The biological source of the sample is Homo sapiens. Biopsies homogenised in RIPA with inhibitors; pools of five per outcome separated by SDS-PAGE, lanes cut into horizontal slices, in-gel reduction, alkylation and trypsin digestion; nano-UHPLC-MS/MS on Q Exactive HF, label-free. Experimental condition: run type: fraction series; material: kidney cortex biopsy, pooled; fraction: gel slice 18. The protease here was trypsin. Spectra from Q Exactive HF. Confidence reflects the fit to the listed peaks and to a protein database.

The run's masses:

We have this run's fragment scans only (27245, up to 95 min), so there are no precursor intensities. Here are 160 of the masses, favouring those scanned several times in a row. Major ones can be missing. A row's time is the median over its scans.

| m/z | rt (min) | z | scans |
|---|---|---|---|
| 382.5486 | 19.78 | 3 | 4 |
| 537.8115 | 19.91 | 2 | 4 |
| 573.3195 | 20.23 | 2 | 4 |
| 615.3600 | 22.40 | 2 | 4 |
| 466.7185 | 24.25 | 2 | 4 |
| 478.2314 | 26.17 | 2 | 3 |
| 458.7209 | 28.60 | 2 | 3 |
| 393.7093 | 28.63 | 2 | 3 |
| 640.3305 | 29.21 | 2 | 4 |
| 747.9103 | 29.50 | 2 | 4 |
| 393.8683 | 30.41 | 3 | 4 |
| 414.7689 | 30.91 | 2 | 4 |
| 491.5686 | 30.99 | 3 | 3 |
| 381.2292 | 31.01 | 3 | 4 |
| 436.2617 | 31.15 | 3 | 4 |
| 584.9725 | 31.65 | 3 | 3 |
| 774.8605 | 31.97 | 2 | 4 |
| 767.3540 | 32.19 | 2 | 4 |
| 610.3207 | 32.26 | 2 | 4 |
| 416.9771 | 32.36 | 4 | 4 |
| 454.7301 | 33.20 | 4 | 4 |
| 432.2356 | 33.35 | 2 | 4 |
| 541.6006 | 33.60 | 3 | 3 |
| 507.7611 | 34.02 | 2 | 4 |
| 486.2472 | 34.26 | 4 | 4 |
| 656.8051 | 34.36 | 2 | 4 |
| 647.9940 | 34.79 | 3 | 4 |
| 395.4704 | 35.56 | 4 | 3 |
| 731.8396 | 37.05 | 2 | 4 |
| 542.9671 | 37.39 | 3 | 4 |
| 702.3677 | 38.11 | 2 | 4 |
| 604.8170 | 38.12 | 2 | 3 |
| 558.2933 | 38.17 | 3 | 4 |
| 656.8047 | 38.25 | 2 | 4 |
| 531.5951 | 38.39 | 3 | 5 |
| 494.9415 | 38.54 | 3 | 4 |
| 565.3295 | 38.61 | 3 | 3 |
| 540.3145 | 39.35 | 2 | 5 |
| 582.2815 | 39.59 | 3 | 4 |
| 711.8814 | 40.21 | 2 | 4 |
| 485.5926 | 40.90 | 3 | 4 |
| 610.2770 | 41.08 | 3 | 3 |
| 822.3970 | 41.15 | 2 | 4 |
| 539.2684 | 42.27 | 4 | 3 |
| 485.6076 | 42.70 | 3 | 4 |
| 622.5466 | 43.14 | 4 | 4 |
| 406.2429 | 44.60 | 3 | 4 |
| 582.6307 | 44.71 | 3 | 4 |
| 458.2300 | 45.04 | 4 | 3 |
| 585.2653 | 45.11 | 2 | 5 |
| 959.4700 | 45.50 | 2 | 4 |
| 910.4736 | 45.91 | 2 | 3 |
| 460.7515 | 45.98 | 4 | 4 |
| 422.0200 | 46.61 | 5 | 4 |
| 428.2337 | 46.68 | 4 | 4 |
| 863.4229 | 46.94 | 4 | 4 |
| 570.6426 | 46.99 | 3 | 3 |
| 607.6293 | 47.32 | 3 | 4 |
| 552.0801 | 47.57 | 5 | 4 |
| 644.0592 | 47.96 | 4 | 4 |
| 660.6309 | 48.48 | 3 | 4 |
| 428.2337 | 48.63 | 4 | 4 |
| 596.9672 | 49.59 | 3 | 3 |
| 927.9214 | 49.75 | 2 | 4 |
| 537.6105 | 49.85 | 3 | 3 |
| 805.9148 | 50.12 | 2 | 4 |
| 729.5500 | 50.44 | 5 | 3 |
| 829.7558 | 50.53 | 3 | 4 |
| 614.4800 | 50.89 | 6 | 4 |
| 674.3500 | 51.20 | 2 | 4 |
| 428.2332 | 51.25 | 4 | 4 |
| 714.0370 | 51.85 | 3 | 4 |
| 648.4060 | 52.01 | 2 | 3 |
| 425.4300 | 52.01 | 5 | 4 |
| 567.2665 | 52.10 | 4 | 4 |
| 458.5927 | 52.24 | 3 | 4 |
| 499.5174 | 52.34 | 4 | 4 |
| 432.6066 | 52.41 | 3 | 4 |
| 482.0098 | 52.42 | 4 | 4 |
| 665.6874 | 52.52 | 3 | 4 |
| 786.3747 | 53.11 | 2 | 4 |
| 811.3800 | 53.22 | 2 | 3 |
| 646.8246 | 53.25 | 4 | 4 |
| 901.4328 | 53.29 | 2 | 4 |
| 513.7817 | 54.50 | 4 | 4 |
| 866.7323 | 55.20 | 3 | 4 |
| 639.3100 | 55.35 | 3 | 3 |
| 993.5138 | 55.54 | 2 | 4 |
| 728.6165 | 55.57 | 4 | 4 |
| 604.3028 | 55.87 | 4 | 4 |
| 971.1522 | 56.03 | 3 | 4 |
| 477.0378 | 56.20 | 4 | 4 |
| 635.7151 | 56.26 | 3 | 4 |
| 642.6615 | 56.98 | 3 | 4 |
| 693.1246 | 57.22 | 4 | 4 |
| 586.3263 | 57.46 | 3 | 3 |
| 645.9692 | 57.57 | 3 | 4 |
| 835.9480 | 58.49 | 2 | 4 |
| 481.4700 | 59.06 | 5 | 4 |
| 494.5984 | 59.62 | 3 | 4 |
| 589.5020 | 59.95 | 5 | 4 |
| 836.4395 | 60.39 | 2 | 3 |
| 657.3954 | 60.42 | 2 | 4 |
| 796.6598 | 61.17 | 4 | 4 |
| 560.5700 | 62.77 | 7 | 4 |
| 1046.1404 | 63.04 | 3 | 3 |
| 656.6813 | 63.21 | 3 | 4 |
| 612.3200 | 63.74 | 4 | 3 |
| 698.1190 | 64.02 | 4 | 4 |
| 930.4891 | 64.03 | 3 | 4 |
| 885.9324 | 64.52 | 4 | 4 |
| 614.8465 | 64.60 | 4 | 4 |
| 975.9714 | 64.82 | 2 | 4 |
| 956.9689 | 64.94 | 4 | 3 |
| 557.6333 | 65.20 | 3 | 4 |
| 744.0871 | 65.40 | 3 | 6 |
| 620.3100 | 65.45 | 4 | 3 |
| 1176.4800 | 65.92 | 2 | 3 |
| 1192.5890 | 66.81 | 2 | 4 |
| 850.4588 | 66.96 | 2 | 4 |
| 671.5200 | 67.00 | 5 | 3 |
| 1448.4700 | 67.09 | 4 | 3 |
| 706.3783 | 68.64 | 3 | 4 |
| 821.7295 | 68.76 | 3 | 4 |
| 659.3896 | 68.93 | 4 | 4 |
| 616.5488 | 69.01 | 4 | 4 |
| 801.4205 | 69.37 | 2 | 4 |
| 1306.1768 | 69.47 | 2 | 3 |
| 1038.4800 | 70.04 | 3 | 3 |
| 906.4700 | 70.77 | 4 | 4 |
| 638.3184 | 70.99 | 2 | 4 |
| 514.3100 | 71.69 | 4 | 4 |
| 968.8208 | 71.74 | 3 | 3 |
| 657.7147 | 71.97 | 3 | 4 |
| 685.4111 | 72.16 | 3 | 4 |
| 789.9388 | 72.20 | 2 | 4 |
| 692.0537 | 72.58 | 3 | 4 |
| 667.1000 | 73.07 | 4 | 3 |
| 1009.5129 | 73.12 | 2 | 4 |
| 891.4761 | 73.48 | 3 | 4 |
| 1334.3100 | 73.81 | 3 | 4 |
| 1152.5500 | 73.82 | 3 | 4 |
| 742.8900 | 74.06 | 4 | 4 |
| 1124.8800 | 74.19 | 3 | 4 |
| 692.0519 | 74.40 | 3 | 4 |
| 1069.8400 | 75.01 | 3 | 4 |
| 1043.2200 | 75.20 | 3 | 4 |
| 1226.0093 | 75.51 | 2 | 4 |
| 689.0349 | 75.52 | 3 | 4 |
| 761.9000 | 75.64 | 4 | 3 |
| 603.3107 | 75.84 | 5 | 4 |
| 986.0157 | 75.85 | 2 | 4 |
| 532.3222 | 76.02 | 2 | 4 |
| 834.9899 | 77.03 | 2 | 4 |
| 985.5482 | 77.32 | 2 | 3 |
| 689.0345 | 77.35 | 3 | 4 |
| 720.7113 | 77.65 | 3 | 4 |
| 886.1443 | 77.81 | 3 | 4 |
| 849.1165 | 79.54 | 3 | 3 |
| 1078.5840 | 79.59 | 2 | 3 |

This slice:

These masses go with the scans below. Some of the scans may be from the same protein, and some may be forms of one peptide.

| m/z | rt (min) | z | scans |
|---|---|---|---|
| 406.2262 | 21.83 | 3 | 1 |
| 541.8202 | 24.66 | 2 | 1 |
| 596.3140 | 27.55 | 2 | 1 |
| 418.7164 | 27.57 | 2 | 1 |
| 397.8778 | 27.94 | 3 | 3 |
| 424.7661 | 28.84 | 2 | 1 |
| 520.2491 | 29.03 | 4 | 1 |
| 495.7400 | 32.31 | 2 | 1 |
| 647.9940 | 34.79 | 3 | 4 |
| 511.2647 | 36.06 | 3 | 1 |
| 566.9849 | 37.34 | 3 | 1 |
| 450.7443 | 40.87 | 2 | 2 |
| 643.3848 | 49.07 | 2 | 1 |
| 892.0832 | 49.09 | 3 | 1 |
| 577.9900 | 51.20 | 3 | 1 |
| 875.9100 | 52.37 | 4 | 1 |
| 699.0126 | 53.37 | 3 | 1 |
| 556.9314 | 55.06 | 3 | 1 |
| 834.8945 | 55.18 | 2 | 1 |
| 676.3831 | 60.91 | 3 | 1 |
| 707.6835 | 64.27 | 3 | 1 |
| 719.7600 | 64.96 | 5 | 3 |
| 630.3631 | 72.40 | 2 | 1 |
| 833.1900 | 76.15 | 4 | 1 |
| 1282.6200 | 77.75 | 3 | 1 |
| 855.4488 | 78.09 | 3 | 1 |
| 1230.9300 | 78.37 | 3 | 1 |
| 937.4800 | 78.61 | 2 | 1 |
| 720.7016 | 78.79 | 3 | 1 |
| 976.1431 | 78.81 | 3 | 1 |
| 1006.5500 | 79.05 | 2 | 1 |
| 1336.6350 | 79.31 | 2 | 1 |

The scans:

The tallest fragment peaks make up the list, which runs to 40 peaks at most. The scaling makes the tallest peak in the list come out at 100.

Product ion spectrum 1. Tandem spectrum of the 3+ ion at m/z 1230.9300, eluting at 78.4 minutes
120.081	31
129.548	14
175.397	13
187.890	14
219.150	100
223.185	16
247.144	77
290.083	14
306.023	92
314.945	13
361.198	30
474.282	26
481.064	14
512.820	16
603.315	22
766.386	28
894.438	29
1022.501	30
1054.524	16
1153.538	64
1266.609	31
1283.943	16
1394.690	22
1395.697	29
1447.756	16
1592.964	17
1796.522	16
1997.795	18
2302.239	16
Match: FVLDC[+57.0215]KDKEPDVLFVGDSMVQLMQQYEIWR via the M+2 peak
Confidence: 0.90
Alternative assignments: none
From: Platelet-activating factor acetylhydrolase IB subunit alpha2 (PAFAH1B2, P68402)
Marked peaks: imm(F) 120.081, a2 219.150, b2 247.144, y2 361.198, y3 474.282, y4 603.315, y5 766.386, y6 894.438, y7 1022.501, y8 1153.538, y9 1266.609, y10 1394.690, y10 isotope 1395.697

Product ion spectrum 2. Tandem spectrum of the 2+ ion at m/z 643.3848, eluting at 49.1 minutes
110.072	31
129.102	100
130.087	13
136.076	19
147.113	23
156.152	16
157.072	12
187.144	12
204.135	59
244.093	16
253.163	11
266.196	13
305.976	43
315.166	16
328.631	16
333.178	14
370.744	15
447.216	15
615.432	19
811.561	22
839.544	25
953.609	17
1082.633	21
Match: LRFILPVNEGK
Confidence: 0.99
Alternative assignments: none
From: Ribosome maturation protein SBDS (SBDS, Q9Y3A5)
Marked peaks: y1-H2O 129.102, y1-NH3 130.087, y1 147.113, y2 204.135, internal NE 244.093, b2-NH3 253.163, y3-H2O 315.166, y3 333.178, b6²⁺ 370.744, y4 447.216, b7 839.544, b8 953.609, b9 1082.633

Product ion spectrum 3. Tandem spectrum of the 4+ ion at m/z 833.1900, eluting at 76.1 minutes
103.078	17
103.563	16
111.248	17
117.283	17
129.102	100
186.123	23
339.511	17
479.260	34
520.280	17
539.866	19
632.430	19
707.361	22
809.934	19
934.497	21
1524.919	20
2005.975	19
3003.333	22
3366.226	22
Match: GKVSEIINNAIVHYRDDLDLQNLIDFGQK via the M+2 peak
Confidence: 0.45
Alternative assignments: GKVSEIIN[+0.9840]NAIVHYRDDLDLQNLIDFGQK via the M+1 peak 0.05; GKVSEIINN[+0.9840]AIVHYRDDLDLQNLIDFGQK via the M+1 peak 0.05
Either deamidation, or the instrument picked a heavier isotope.
From: Tetraspanin-33 (TSPAN33, Q86UF1), if the peptide is right
Marked peaks, assuming the first: y1-H2O 129.102, b2 186.123, y4 479.260, y6 707.361, y8 934.497

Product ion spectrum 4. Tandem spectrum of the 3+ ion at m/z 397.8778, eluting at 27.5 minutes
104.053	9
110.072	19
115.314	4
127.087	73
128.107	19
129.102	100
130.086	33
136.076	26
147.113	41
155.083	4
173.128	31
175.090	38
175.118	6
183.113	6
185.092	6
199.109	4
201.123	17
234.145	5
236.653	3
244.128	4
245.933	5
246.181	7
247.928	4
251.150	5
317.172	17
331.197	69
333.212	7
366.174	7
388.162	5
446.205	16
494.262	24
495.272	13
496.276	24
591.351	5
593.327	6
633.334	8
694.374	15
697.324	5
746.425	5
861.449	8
Match: AMKDIHYSVK
Confidence: 0.99
Alternative assignments: none
From: Ribosome maturation protein SBDS (SBDS, Q9Y3A5)
Marked peaks: imm(M) 104.053, imm(H) 110.072, y1-H2O 129.102, y1-NH3 130.086, imm(Y) 136.076, y1 147.113, a2 175.090, y2 246.181, y5²⁺ 317.172, y3 333.212, internal DIH 366.174, internal HYS 388.162, b4 446.205, y8²⁺ 495.272, y4 496.276, y5 633.334, y6 746.425, y7 861.449
Likely also present: VTVYPSK [z=2] - b2 201.123, y2 234.145, y3 331.197, y4 494.262, y5 593.327, y6 694.374

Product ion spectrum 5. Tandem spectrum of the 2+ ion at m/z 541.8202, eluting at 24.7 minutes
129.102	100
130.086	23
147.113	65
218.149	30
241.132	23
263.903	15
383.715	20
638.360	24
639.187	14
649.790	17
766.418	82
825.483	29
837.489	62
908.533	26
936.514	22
Match: TRPPSVQVAK
Confidence: 0.99
Alternative assignments: none
From: HLA class II histocompatibility antigen, DM beta chain (HLA-DMB, P28068)
Marked peaks: y1-H2O 129.102, y1-NH3 130.086, y1 147.113, y2 218.149, b2-NH3 241.132, b7²⁺ 383.715, b6 638.360, b7 766.418, y8 825.483, a9 908.533, b9 936.514

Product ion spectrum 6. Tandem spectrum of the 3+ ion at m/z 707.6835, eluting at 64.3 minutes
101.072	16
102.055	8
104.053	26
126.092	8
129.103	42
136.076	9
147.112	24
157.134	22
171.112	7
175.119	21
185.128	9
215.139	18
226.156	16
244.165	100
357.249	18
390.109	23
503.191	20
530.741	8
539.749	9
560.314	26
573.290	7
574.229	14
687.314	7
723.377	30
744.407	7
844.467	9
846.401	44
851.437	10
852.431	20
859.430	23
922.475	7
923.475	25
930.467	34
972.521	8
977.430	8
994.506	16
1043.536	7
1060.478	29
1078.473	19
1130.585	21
Match: [+42.0106]-KFLDGNEMTLADC[+57.0215]NLLPK
Confidence: 0.70
Alternative assignments: none
From: Chloride intracellular channel protein 4 (CLIC4, Q9Y696), if the peptide is right
Marked peaks: imm(E) 102.055, imm(M) 104.053, y1-H2O 129.103, y1 147.112, internal LA-CO 157.134, b1 171.112, internal LA 185.128, internal TL 215.139, y2-H2O 226.156, y2 244.165, y3 357.249, internal DC[+57.0215]N 390.109, internal DC[+57.0215]NL 503.191, b9-H2O²⁺ 530.741, b9²⁺ 539.749, y6 744.407, b7 846.401, y7 859.430, y8 930.467, b8 977.430, y9 1043.536, b9-H2O 1060.478, b9 1078.473

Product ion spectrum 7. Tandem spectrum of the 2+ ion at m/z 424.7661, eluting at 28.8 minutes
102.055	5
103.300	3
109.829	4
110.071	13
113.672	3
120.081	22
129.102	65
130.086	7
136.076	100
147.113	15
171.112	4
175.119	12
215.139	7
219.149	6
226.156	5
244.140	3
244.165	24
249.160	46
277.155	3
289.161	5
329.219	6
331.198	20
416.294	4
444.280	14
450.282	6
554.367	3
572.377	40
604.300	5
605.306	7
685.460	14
Match: YLKLSPK
Confidence: 0.99
Alternative assignments: none
From: Chloride intracellular channel protein 4 (CLIC4, Q9Y696)
Marked peaks: y1-H2O 129.102, y1-NH3 130.086, imm(Y) 136.076, y1 147.113, y2-H2O 226.156, y2 244.165, a2 249.160, b2 277.155, internal KLS 329.219, y3 331.198, y4 444.280, y5-H2O 554.367, y5 572.377, y6 685.460

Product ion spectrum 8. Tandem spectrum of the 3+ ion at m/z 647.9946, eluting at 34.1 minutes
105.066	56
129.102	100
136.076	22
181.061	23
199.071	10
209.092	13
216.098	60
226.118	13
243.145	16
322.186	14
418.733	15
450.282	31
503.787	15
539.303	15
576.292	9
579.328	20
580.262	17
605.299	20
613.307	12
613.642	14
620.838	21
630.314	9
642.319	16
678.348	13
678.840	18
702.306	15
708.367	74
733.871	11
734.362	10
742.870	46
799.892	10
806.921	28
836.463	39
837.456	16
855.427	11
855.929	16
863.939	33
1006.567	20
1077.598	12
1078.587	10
Match: AAGKELTVDNSFEFEKR via the M+1 peak
Confidence: 0.75
Alternative assignments: none
From: Probable ribosome biogenesis protein RLP24 (RSL24D1, Q9UHA3), if the peptide is right
Marked peaks: y4 579.328, y5 708.367, y12-H2O²⁺ 733.871, y12-NH3²⁺ 734.362, y12²⁺ 742.870, y6 855.427

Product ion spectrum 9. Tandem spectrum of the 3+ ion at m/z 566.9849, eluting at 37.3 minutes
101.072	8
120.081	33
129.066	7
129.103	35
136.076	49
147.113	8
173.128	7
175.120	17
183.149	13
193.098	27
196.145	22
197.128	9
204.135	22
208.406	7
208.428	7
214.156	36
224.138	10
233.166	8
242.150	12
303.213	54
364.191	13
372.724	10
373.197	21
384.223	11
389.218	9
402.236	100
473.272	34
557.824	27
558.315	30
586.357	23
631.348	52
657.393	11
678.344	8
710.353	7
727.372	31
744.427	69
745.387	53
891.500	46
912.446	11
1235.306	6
Match: KTVQSNSPISALAPTGK
Confidence: 0.99
Alternative assignments: none
From: Vesicle-associated membrane protein-associated protein B/C (VAPB, O95292)
Marked peaks: imm(Q) 101.072, y1-H2O 129.103, y1 147.113, y2 204.135, b7-H2O²⁺ 364.191, b7²⁺ 373.197, y4-H2O 384.223, y4 402.236, y5 473.272, y6 586.357, y7 657.393, b7-H2O 727.372, y8 744.427, b7 745.387

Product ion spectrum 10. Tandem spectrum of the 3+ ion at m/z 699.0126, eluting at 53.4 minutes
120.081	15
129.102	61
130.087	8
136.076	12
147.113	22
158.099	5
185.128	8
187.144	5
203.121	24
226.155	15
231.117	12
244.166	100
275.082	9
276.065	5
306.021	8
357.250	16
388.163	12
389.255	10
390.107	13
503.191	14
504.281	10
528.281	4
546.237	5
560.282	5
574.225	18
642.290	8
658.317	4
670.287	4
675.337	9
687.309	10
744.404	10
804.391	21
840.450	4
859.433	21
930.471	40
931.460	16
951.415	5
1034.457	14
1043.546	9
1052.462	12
Match: KFLDGNEM[+15.9949]TLADC[+57.0215]NLLPK
Confidence: 0.99
Alternative assignments: none
From: Chloride intracellular channel protein 4 (CLIC4, Q9Y696)
Marked peaks: imm(F) 120.081, y1-H2O 129.102, y1-NH3 130.087, y1 147.113, internal LA 185.128, y2-H2O 226.155, y2 244.166, internal C[+57.0215]N 275.082, internal DC[+57.0215] 276.065, y3 357.250, internal C[+57.0215]NL 388.163, b3 389.255, internal DC[+57.0215]N 390.107, internal DC[+57.0215]NL 503.191, b4 504.281, b6-NH3 658.317, b6 675.337, y6 744.404, b7 804.391, y7 859.433, y8 930.471, b8 951.415, b9-H2O 1034.457, y9 1043.546, b9 1052.462

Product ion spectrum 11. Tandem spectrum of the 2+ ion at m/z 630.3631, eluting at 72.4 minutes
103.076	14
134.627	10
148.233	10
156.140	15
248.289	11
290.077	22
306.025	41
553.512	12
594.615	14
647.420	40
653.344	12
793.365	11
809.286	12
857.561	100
Match: EC[+57.0215]LPLIVFLR
Confidence: 0.90
Alternative assignments: none
From: Small ribosomal subunit protein eS4, Y isoform 1 (RPS4Y1, P22090) (or a close relative)
Marked peaks: b2 290.077, y5 647.420, y7 857.561

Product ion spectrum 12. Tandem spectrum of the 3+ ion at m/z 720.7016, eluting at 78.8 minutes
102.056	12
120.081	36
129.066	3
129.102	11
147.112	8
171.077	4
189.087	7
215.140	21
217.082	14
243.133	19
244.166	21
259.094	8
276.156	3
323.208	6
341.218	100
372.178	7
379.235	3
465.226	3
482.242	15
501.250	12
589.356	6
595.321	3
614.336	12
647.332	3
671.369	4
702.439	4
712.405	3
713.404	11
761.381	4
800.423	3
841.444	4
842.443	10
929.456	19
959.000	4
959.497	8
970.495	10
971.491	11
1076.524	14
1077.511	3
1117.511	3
Match: TDVNKIEEFLEEVLC[+57.0215]PPK
Confidence: 0.99
Alternative assignments: none
From: Chloride intracellular channel protein 4 (CLIC4, Q9Y696)
Marked peaks: imm(E) 102.056, imm(F) 120.081, y1-H2O 129.102, y1 147.112, a2 189.087, internal IE-CO 215.140, b2 217.082, internal IE 243.133, y2 244.166, internal EE 259.094, y3-H2O 323.208, y3 341.218, internal IEE 372.178, b8²⁺ 465.226, y4 501.250, y5 614.336, b6 671.369, y6 713.404, b7 800.423, y7 842.443, b8 929.456, y8 971.491, b9 1076.524

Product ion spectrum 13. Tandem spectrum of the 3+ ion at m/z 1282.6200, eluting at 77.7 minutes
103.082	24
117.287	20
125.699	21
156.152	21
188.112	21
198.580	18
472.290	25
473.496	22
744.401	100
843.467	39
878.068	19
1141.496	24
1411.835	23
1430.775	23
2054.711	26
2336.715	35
Match: LGEPEDSLGIVSFLC[+57.0215]SEDASYLTGETVMVGGGTPSRL via the M+2 peak
Confidence: 0.60
Alternative assignments: none
From: Putative dehydrogenase/reductase SDR family member 4-like 1 (DHRS4L1, P0CG22), if the peptide is right
Marked peaks: y4 472.290, y8 744.401, y9 843.467

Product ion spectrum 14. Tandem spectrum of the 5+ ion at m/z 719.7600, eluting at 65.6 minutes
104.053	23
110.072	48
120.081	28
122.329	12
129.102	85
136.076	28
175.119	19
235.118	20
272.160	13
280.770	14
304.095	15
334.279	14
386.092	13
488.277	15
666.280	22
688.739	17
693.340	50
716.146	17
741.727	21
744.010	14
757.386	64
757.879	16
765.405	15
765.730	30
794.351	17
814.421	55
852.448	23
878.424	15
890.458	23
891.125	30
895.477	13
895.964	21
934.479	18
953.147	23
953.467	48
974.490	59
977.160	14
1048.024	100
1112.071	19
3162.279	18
Match: HPESNTAGMDIFAKFSAYIKNSRPEANEALER via the M+1 peak
Confidence: 0.90
Alternative assignments: none
From: Chloride intracellular channel protein 4 (CLIC4, Q9Y696)
Marked peaks: imm(M) 104.053, imm(H) 110.072, imm(F) 120.081, imm(Y) 136.076, y1 175.119, b2 235.118, internal GMD 304.095, y4 488.277, b6 666.280, y12²⁺ 693.340, precursor-NH3⁵⁺ 716.146, y19³⁺ 741.727, y13²⁺ 757.386, y20³⁺ 765.405, b8 794.351, y21³⁺ 814.421, y23³⁺ 890.458, y15²⁺ 895.477, y25³⁺ 953.147, y17²⁺ 974.490, y18²⁺ 1048.024, y19²⁺ 1112.071

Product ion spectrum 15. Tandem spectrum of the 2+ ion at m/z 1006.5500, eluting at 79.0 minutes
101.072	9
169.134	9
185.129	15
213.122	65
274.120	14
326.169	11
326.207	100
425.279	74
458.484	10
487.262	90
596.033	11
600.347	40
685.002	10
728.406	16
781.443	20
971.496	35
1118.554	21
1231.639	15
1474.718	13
Match: [+42.0106]-AVIVIQDIFGWQLPNTR
Confidence: 0.90
Alternative assignments: none
From: Carboxymethylenebutenolidase homolog (CMBL, Q96DG6)
Marked peaks: imm(Q) 101.072, a2 185.129, b2 213.122, b3 326.207, b4 425.279, y4 487.262, y5 600.347, y6 728.406, b7 781.443, y8 971.496, y9 1118.554, y10 1231.639, y12 1474.718

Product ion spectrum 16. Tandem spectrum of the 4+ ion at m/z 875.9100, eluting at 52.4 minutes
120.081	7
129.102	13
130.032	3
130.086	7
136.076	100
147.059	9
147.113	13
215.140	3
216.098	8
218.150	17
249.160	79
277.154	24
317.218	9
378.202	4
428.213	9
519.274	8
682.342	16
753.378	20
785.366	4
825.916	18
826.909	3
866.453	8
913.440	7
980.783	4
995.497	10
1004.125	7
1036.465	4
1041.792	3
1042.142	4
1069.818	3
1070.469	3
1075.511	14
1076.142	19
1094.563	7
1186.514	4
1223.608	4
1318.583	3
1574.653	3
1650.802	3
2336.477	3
Match: YLTNAYSRDEFTNTC[+71.0371]PSDKEVEIAYSDVAK
Confidence: 0.30
Alternative assignments: none
From: Chloride intracellular channel protein 4 (CLIC4, Q9Y696), if the peptide is right
Marked peaks: imm(F) 120.081, y1-H2O 129.102, y1-NH3 130.086, imm(Y) 136.076, y1 147.113, internal LT 215.140, internal TN 216.098, y2 218.150, a2 249.160, b2 277.154, y3 317.218, b3 378.202, internal PSDK 428.213, y5 519.274, y6 682.342, y7 753.378, y15²⁺ 825.916, y8 866.453, y9 995.497, y27³⁺ 1041.792, y28³⁺ 1075.511, y10 1094.563, y11 1223.608, y15 1650.802

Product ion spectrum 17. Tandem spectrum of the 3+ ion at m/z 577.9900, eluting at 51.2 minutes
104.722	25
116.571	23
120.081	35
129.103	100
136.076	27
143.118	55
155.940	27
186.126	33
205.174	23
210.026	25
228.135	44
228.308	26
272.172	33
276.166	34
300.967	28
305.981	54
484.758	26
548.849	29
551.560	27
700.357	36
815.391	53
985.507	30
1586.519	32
Match: none found

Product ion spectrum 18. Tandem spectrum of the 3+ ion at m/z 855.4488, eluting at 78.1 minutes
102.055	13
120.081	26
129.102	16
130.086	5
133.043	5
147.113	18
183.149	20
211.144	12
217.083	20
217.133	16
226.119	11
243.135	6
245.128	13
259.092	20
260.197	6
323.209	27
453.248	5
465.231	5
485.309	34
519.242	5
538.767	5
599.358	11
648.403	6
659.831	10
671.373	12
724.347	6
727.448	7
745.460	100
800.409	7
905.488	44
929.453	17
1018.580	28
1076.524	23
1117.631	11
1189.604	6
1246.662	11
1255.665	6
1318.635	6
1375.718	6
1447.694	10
Against scan 12, the neutral mass is about 404.24 Da heavier. The peaks in common include that scan's b2, b6, b7, b8, b8²⁺, b9 and y1. Moved by the same mass: that scan's y2 to 648.403 (y5 here), y3 to 745.460 (y6 here), y4 to 905.488 (y7 here), y5 to 1018.580 (y8 here), y6 to 1117.631 (y9 here).
Match: TDVNKIEEFLEEVLC[+57.0215]PPKYLK
Confidence: 0.99
Alternative assignments: none
From: Chloride intracellular channel protein 4 (CLIC4, Q9Y696)
Marked peaks: imm(E) 102.055, imm(F) 120.081, y1-H2O 129.102, y1-NH3 130.086, imm(C(cam)) 133.043, y1 147.113, b2 217.083, internal IE 243.135, internal EE 259.092, y2 260.197, internal PPK 323.209, y7²⁺ 453.248, b8²⁺ 465.231, internal IEEF 519.242, b9²⁺ 538.767, internal PPKYL 599.358, y5 648.403, b11²⁺ 659.831, b6 671.373, b12²⁺ 724.347, y6 745.460, b7 800.409, y7 905.488, b8 929.453, y8 1018.580, b9 1076.524, y9 1117.631, b10 1189.604, y10 1246.662, b11 1318.635, y11 1375.718, b12 1447.694

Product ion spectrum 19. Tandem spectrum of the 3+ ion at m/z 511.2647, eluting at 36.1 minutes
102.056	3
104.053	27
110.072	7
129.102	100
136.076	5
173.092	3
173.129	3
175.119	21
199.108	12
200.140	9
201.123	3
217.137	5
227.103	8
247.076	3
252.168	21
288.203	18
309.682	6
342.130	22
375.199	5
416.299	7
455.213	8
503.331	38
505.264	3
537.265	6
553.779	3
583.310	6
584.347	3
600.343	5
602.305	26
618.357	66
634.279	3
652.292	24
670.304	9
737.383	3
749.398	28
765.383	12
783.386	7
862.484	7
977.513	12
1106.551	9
Match: EAKPEDLMDSKLR
Confidence: 0.98
Alternative assignments: none
From: Vesicle-associated membrane protein-associated protein B/C (VAPB, O95292)
Marked peaks: a1 102.056, imm(M) 104.053, a2 173.092, y1 175.119, internal PE-CO 199.108, y3-NH3²⁺ 200.140, internal PE 227.103, internal MD 247.076, y4²⁺ 252.168, y2 288.203, y5²⁺ 309.682, internal PED 342.130, y6²⁺ 375.199, y3 416.299, internal PEDL 455.213, y4 503.331, precursor-H2O³⁺ 505.264, b5-H2O 537.265, y9²⁺ 553.779, y5-H2O 600.343, y10²⁺ 602.305, y5 618.357, b6-H2O 652.292, b6 670.304, y6 749.398, b7-H2O 765.383, b7 783.386, y7 862.484, y8 977.513, y9 1106.551

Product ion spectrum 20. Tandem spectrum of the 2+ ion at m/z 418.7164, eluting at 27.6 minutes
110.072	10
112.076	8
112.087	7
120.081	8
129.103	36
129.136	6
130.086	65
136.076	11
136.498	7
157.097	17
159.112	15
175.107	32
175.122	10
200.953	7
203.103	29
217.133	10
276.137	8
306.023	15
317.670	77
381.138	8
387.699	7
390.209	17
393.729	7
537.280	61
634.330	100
Match: TTPFNTR
Confidence: 0.95
Alternative assignments: none
From: HLA class II histocompatibility antigen, DM beta chain (HLA-DMB, P28068)
Marked peaks: imm(R-NH3) 112.087, imm(F) 120.081, a2 175.107, y1 175.122, b2 203.103, y5²⁺ 317.670, y3 390.209, y4 537.280, y5 634.330

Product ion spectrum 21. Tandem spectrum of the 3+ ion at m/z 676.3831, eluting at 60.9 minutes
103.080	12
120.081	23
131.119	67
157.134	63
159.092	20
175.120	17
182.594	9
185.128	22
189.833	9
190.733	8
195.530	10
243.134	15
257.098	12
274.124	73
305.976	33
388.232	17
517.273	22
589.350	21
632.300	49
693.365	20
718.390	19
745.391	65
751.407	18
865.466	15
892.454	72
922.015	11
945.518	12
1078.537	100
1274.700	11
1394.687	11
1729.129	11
Match: ALLEVVQSGGKNIELAVMR
Confidence: 0.90
Alternative assignments: none
From: Proteasome subunit alpha type-7 (PSMA7, O14818)
Marked peaks: a2 157.134, y1 175.120, b2 185.128, y5 589.350, y13-NH3²⁺ 693.365, y6 718.390, y14²⁺ 751.407, y16²⁺ 865.466, y17²⁺ 922.015, y8 945.518, y12 1274.700
Likely also present: LC[+57.0215]WFLDEAAAR [z=2] - b2 274.124, y4 388.232, y5 517.273, y6 632.300, y8 892.454, y9 1078.537

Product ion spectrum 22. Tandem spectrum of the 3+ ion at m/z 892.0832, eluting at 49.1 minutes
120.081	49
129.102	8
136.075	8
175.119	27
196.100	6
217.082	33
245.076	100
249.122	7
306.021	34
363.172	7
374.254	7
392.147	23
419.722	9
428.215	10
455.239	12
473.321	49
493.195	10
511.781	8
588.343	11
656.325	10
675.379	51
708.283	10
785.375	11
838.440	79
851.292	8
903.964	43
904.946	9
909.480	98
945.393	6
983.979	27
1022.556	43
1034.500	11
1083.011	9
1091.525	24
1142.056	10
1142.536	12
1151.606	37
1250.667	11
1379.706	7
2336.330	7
Match: DEFTNTC[+57.0215]PSDKEVEIAYSDVAKR
Confidence: 0.99
Alternative assignments: none
From: Chloride intracellular channel protein 4 (CLIC4, Q9Y696)
Marked peaks: imm(F) 120.081, imm(Y) 136.075, y1 175.119, a2 217.082, b2 245.076, internal FT 249.122, y3 374.254, b3 392.147, y7²⁺ 419.722, internal PSDK 428.215, y8²⁺ 455.239, y4 473.321, b4 493.195, y9²⁺ 511.781, y5 588.343, internal PSDKEV 656.325, y6 675.379, b6 708.283, y7 838.440, b7-NH3 851.292, y16²⁺ 903.964, y8 909.480, y17²⁺ 983.979, y9 1022.556, y18²⁺ 1034.500, y19-NH3²⁺ 1083.011, y19²⁺ 1091.525, y20²⁺ 1142.056, y10 1151.606, y11 1250.667, y12 1379.706

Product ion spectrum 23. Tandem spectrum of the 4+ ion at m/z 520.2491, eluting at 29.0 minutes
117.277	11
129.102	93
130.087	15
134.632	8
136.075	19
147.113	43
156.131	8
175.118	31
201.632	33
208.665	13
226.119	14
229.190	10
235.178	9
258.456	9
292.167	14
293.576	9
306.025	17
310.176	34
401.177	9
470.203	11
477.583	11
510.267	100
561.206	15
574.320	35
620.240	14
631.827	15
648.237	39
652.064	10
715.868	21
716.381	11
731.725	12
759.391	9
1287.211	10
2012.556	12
Match: REDC[+57.0215]SPADKPYIDEARR
Confidence: 0.99
Alternative assignments: none
From: Carboxymethylenebutenolidase homolog (CMBL, Q96DG6)
Marked peaks: imm(Y) 136.075, y1 175.118, y3²⁺ 201.632, b3 401.177, y12³⁺ 477.583, y8²⁺ 510.267, b4 561.206, y9²⁺ 574.320, a5 620.240, y10²⁺ 631.827, b5 648.237, y12²⁺ 715.868, y13²⁺ 759.391

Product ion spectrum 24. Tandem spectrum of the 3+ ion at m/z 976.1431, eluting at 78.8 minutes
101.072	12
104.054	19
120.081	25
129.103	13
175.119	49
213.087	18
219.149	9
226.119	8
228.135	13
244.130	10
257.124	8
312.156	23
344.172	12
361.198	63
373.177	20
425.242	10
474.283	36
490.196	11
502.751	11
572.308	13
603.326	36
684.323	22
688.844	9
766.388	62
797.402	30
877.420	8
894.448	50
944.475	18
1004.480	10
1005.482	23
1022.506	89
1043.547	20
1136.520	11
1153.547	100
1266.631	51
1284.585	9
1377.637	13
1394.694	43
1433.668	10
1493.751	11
Match: DKEPDVLFVGDSMVQLMQQYEIWR
Confidence: 0.98
Alternative assignments: none
From: Platelet-activating factor acetylhydrolase IB subunit alpha2 (PAFAH1B2, P68402)
Marked peaks: imm(Q) 101.072, imm(M) 104.054, imm(F) 120.081, y1 175.119, internal PD 213.087, b2-H2O 226.119, internal VQ 228.135, b2 244.130, internal QQ 257.124, internal PDV 312.156, y2-NH3 344.172, y2 361.198, b3 373.177, internal PDVL 425.242, y3 474.283, y7-H2O²⁺ 502.751, internal PDVLF 572.308, y4 603.326, b6 684.323, y10-H2O²⁺ 688.844, y5 766.388, b7 797.402, y6-NH3 877.420, y6 894.448, b8 944.475, y7-NH3 1005.482, y7 1022.506, b9 1043.547, y8-NH3 1136.520, y8 1153.547, y9 1266.631, y10 1394.694, b13 1433.668, y11 1493.751

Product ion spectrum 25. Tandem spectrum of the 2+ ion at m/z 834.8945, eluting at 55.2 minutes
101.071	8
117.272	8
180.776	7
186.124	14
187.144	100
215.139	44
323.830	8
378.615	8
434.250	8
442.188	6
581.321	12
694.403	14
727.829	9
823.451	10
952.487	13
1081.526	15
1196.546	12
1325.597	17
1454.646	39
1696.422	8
Match: TLEEDEEELFKMR
Confidence: 0.99
Alternative assignments: none
From: Ran-specific GTPase-activating protein (RANBP1, P43487)
Marked peaks: a2 187.144, b2 215.139, y3 434.250, y4 581.321, y5 694.403, y11²⁺ 727.829, y6 823.451, y7 952.487, y8 1081.526, y9 1196.546, y10 1325.597, y11 1454.646

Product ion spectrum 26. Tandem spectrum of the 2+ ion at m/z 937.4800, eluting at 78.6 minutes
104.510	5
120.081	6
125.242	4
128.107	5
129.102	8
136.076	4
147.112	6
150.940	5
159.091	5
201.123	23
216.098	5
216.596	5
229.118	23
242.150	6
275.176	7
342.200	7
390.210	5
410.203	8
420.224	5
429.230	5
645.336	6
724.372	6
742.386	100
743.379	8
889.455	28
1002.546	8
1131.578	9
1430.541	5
Match: DLLSQWEIFPPQSWK
Confidence: 0.99
Alternative assignments: none
From: Solute carrier family 25 member 35 (SLC25A35, Q3KQZ1)
Marked peaks: imm(F) 120.081, y1-H2O 129.102, y1 147.112, imm(W) 159.091, a2 201.123, internal SQ 216.098, b2 229.118, b3 342.200, internal PPQS 410.203, y3 420.224, b4 429.230, y5 645.336, y6-H2O 724.372, y6 742.386, b6 743.379, y7 889.455, y8 1002.546, y9 1131.578

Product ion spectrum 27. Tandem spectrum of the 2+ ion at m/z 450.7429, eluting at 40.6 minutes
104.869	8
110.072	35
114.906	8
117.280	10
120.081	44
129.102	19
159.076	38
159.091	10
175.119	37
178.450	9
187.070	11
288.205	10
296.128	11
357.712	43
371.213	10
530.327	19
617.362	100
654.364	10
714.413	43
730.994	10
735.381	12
Match: DAPSELLR
Confidence: 0.99
Alternative assignments: none
From: DnaJ homolog subfamily C member 12 (DNAJC12, Q9UKB3)
Marked peaks: a2 159.076, y1 175.119, b2 187.070, y2 288.205, y6²⁺ 357.712, y4 530.327, y5 617.362, y6 714.413

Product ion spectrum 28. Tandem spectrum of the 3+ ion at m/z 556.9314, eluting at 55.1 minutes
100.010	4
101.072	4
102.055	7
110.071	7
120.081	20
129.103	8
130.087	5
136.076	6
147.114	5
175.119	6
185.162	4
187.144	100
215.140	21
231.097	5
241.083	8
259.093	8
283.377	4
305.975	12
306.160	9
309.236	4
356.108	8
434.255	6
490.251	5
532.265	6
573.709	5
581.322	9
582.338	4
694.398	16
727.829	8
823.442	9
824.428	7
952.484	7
The same neutral mass as scan 25, in a different charge state and at about the same time. Shared peaks include scan 25's b2, y3, y4, y5, y6, y7 and y11²⁺.
Match: TLEEDEEELFKMR
Confidence: 0.99
Alternative assignments: none
From: Ran-specific GTPase-activating protein (RANBP1, P43487)
Marked peaks: imm(E) 102.055, imm(F) 120.081, y1 175.119, a2 187.144, b2 215.140, internal EE-CO 231.097, internal EE-H2O 241.083, internal EE 259.093, y2 306.160, y3 434.255, y8-H2O²⁺ 532.265, y4 581.322, y5 694.398, y11²⁺ 727.829, y6 823.442, y7 952.484

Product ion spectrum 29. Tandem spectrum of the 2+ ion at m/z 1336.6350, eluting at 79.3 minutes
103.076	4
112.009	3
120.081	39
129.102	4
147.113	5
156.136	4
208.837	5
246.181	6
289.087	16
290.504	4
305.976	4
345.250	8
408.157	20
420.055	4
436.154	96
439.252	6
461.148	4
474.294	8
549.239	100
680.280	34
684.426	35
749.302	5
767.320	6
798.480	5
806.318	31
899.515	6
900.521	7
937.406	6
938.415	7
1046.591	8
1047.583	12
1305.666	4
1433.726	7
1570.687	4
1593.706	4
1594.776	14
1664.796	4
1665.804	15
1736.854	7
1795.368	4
Match: [+42.0106]-MDFLMSGLAAC[+57.0215]GAC[+57.0215]VFTNPLEVVK
Confidence: 0.99
Alternative assignments: none
From: Solute carrier family 25 member 35 (SLC25A35, Q3KQZ1)
Marked peaks: imm(F) 120.081, y1-H2O 129.102, y1 147.113, y2 246.181, b2 289.087, y3 345.250, a3 408.157, b3 436.154, internal PLEV 439.252, y4 474.294, b4 549.239, b5 680.280, y6 684.426, b6-H2O 749.302, b6 767.320, y7 798.480, b7-H2O 806.318, y8 899.515, y8 isotope 900.521, b8 937.406, b8 isotope 938.415, y9 1046.591, y11 1305.666, y13 1433.726, y15 1664.796

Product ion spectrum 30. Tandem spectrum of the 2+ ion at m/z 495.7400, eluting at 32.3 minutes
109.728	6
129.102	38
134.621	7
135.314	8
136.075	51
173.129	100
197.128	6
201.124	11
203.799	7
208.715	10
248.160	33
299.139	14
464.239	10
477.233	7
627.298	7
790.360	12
Match: SLYYTDTK
Confidence: 0.90
Alternative assignments: none
From: Solute carrier family 25 member 35 (SLC25A35, Q3KQZ1)
Marked peaks: y1-H2O 129.102, imm(Y) 136.075, a2 173.129, b2 201.124, y2 248.160, y4 464.239, y5 627.298, y6 790.360

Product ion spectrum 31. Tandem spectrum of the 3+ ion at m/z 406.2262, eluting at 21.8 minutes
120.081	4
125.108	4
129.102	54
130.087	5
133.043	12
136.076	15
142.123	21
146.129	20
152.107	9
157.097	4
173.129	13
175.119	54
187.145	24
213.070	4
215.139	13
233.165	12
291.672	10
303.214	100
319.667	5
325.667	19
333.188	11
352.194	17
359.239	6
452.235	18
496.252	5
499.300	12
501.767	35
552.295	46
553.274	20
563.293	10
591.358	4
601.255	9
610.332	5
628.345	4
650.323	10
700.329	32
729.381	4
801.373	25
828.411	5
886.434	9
Match: LTVAEERDKR
Confidence: 0.99
Alternative assignments: none
From: Small ribosomal subunit protein eS4, Y isoform 1 (RPS4Y1, P22090)
Marked peaks: y1 175.119, a2 187.145, b2 215.139, y2 303.214, y5²⁺ 352.194, y7²⁺ 452.235, y8²⁺ 501.767, y9²⁺ 552.295, y7-NH3 886.434

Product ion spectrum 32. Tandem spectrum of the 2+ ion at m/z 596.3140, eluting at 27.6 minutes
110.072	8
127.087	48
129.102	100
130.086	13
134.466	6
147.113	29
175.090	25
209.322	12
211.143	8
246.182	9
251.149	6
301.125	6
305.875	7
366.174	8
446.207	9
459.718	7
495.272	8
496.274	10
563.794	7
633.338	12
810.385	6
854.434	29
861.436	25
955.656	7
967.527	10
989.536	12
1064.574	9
Same neutral mass as scan 4, in a different charge state and at about the same time. The peaks in common include that scan's b4, y1, y2, y4, y5, y7 and y8²⁺.
Match: AMKDIHYSVK
Confidence: 0.99
Alternative assignments: none
From: Ribosome maturation protein SBDS (SBDS, Q9Y3A5)
Marked peaks: imm(H) 110.072, y1-H2O 129.102, y1-NH3 130.086, y1 147.113, a2 175.090, y2 246.182, internal DIH 366.174, b4 446.207, y8²⁺ 495.272, y4 496.274, y5 633.338, y7 861.436, y8 989.536

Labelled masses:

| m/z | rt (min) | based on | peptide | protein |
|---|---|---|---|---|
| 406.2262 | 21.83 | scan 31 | LTVAEERDKR | RPS4Y1 |
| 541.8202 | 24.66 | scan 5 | TRPPSVQVAK | HLA-DMB |
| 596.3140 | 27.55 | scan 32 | AMKDIHYSVK | SBDS |
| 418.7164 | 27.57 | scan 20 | TTPFNTR | HLA-DMB |
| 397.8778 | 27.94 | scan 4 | AMKDIHYSVK | SBDS |
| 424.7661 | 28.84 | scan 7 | YLKLSPK | CLIC4 |
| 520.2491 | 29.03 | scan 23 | REDC[+57.0215]SPADKPYIDEARR | CMBL |
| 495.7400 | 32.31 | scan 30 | SLYYTDTK | SLC25A35 |
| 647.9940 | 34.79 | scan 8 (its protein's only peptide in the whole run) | AAGKELTVDNSFEFEKR via the M+1 peak (uncertain) | RSL24D1, if the peptide is right (rests on one peptide) |
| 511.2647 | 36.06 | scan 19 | EAKPEDLMDSKLR | VAPB |
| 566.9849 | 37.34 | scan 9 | KTVQSNSPISALAPTGK | VAPB |
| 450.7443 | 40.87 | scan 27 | DAPSELLR | DNAJC12 |
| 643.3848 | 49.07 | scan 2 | LRFILPVNEGK | SBDS |
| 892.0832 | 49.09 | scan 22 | DEFTNTC[+57.0215]PSDKEVEIAYSDVAKR | CLIC4 |
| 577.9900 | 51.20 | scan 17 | not assigned | - |
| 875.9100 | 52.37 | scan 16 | YLTNAYSRDEFTNTC[+71.0371]PSDKEVEIAYSDVAK (only a guess) | CLIC4, if the peptide is right |
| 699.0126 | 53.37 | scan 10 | KFLDGNEM[+15.9949]TLADC[+57.0215]NLLPK | CLIC4 |
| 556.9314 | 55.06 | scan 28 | TLEEDEEELFKMR | RANBP1 |
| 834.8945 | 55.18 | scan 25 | TLEEDEEELFKMR | RANBP1 |
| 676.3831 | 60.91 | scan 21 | ALLEVVQSGGKNIELAVMR | PSMA7 |
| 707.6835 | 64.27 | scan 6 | [+42.0106]-KFLDGNEMTLADC[+57.0215]NLLPK (uncertain) | CLIC4, if the peptide is right |
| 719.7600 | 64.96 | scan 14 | HPESNTAGMDIFAKFSAYIKNSRPEANEALER via the M+1 peak | CLIC4 |
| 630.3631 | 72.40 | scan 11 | EC[+57.0215]LPLIVFLR | RPS4Y1 (or a close relative) |
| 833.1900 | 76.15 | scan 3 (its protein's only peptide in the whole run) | GKVSEIINNAIVHYRDDLDLQNLIDFGQK via the M+2 peak (only a guess) | TSPAN33, if the peptide is right (rests on one peptide) |
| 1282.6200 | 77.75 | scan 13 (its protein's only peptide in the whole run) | LGEPEDSLGIVSFLC[+57.0215]SEDASYLTGETVMVGGGTPSRL via the M+2 peak (uncertain) | DHRS4L1, if the peptide is right (rests on one peptide) |
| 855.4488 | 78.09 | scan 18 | TDVNKIEEFLEEVLC[+57.0215]PPKYLK | CLIC4 |
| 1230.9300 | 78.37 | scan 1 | FVLDC[+57.0215]KDKEPDVLFVGDSMVQLMQQYEIWR via the M+2 peak | PAFAH1B2 |
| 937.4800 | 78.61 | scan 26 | DLLSQWEIFPPQSWK | SLC25A35 |
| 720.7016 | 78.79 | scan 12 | TDVNKIEEFLEEVLC[+57.0215]PPK | CLIC4 |
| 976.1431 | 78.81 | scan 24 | DKEPDVLFVGDSMVQLMQQYEIWR | PAFAH1B2 |
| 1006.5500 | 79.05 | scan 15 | [+42.0106]-AVIVIQDIFGWQLPNTR | CMBL |
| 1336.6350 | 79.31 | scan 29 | [+42.0106]-MDFLMSGLAAC[+57.0215]GAC[+57.0215]VFTNPLEVVK | SLC25A35 |

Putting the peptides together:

- Scans 1 and 24: 2 peptides of Platelet-activating factor acetylhydrolase IB subunit alpha2 (PAFAH1B2, P68402). These scans cover residues 31-60 of its 229 residues.
- Scans 2, 4 and 32: 2 peptides of Ribosome maturation protein SBDS (SBDS, Q9Y3A5). These scans cover residues 136-145 and 174-184 of its 250 residues.
- Scans 5 and 20: 2 peptides of HLA class II histocompatibility antigen, DM beta chain (HLA-DMB, P28068). These scans cover residues 112-128 of its 263 residues.
- Scans 7, 10, 12, 14, 18 and 22: 6 peptides of Chloride intracellular channel protein 4 (CLIC4, Q9Y696). These scans cover residues 86-142, 177-194 and 228-250 of its 253 residues. Scans 6 and 16 may belong here too.
- Scans 9 and 19: 2 peptides of Vesicle-associated membrane protein-associated protein B/C (VAPB, O95292). These scans cover residues 108-120 and 200-216 of its 243 residues.
- Scans 11 and 31: 2 peptides of Small ribosomal subunit protein eS4, Y isoform 1 (RPS4Y1, P22090). These scans cover residues 40-49 and 246-255 of its 263 residues. 1 of the peptides could also come from a close relative.
- Scans 15 and 23: 2 peptides of Carboxymethylenebutenolidase homolog (CMBL, Q96DG6). These scans cover residues 44-60 and 219-235 of its 245 residues.
- Scans 26, 29 and 30: 3 peptides of Solute carrier family 25 member 35 (SLC25A35, Q3KQZ1). These scans cover residues 1-24, 192-206 and 293-300 of its 300 residues.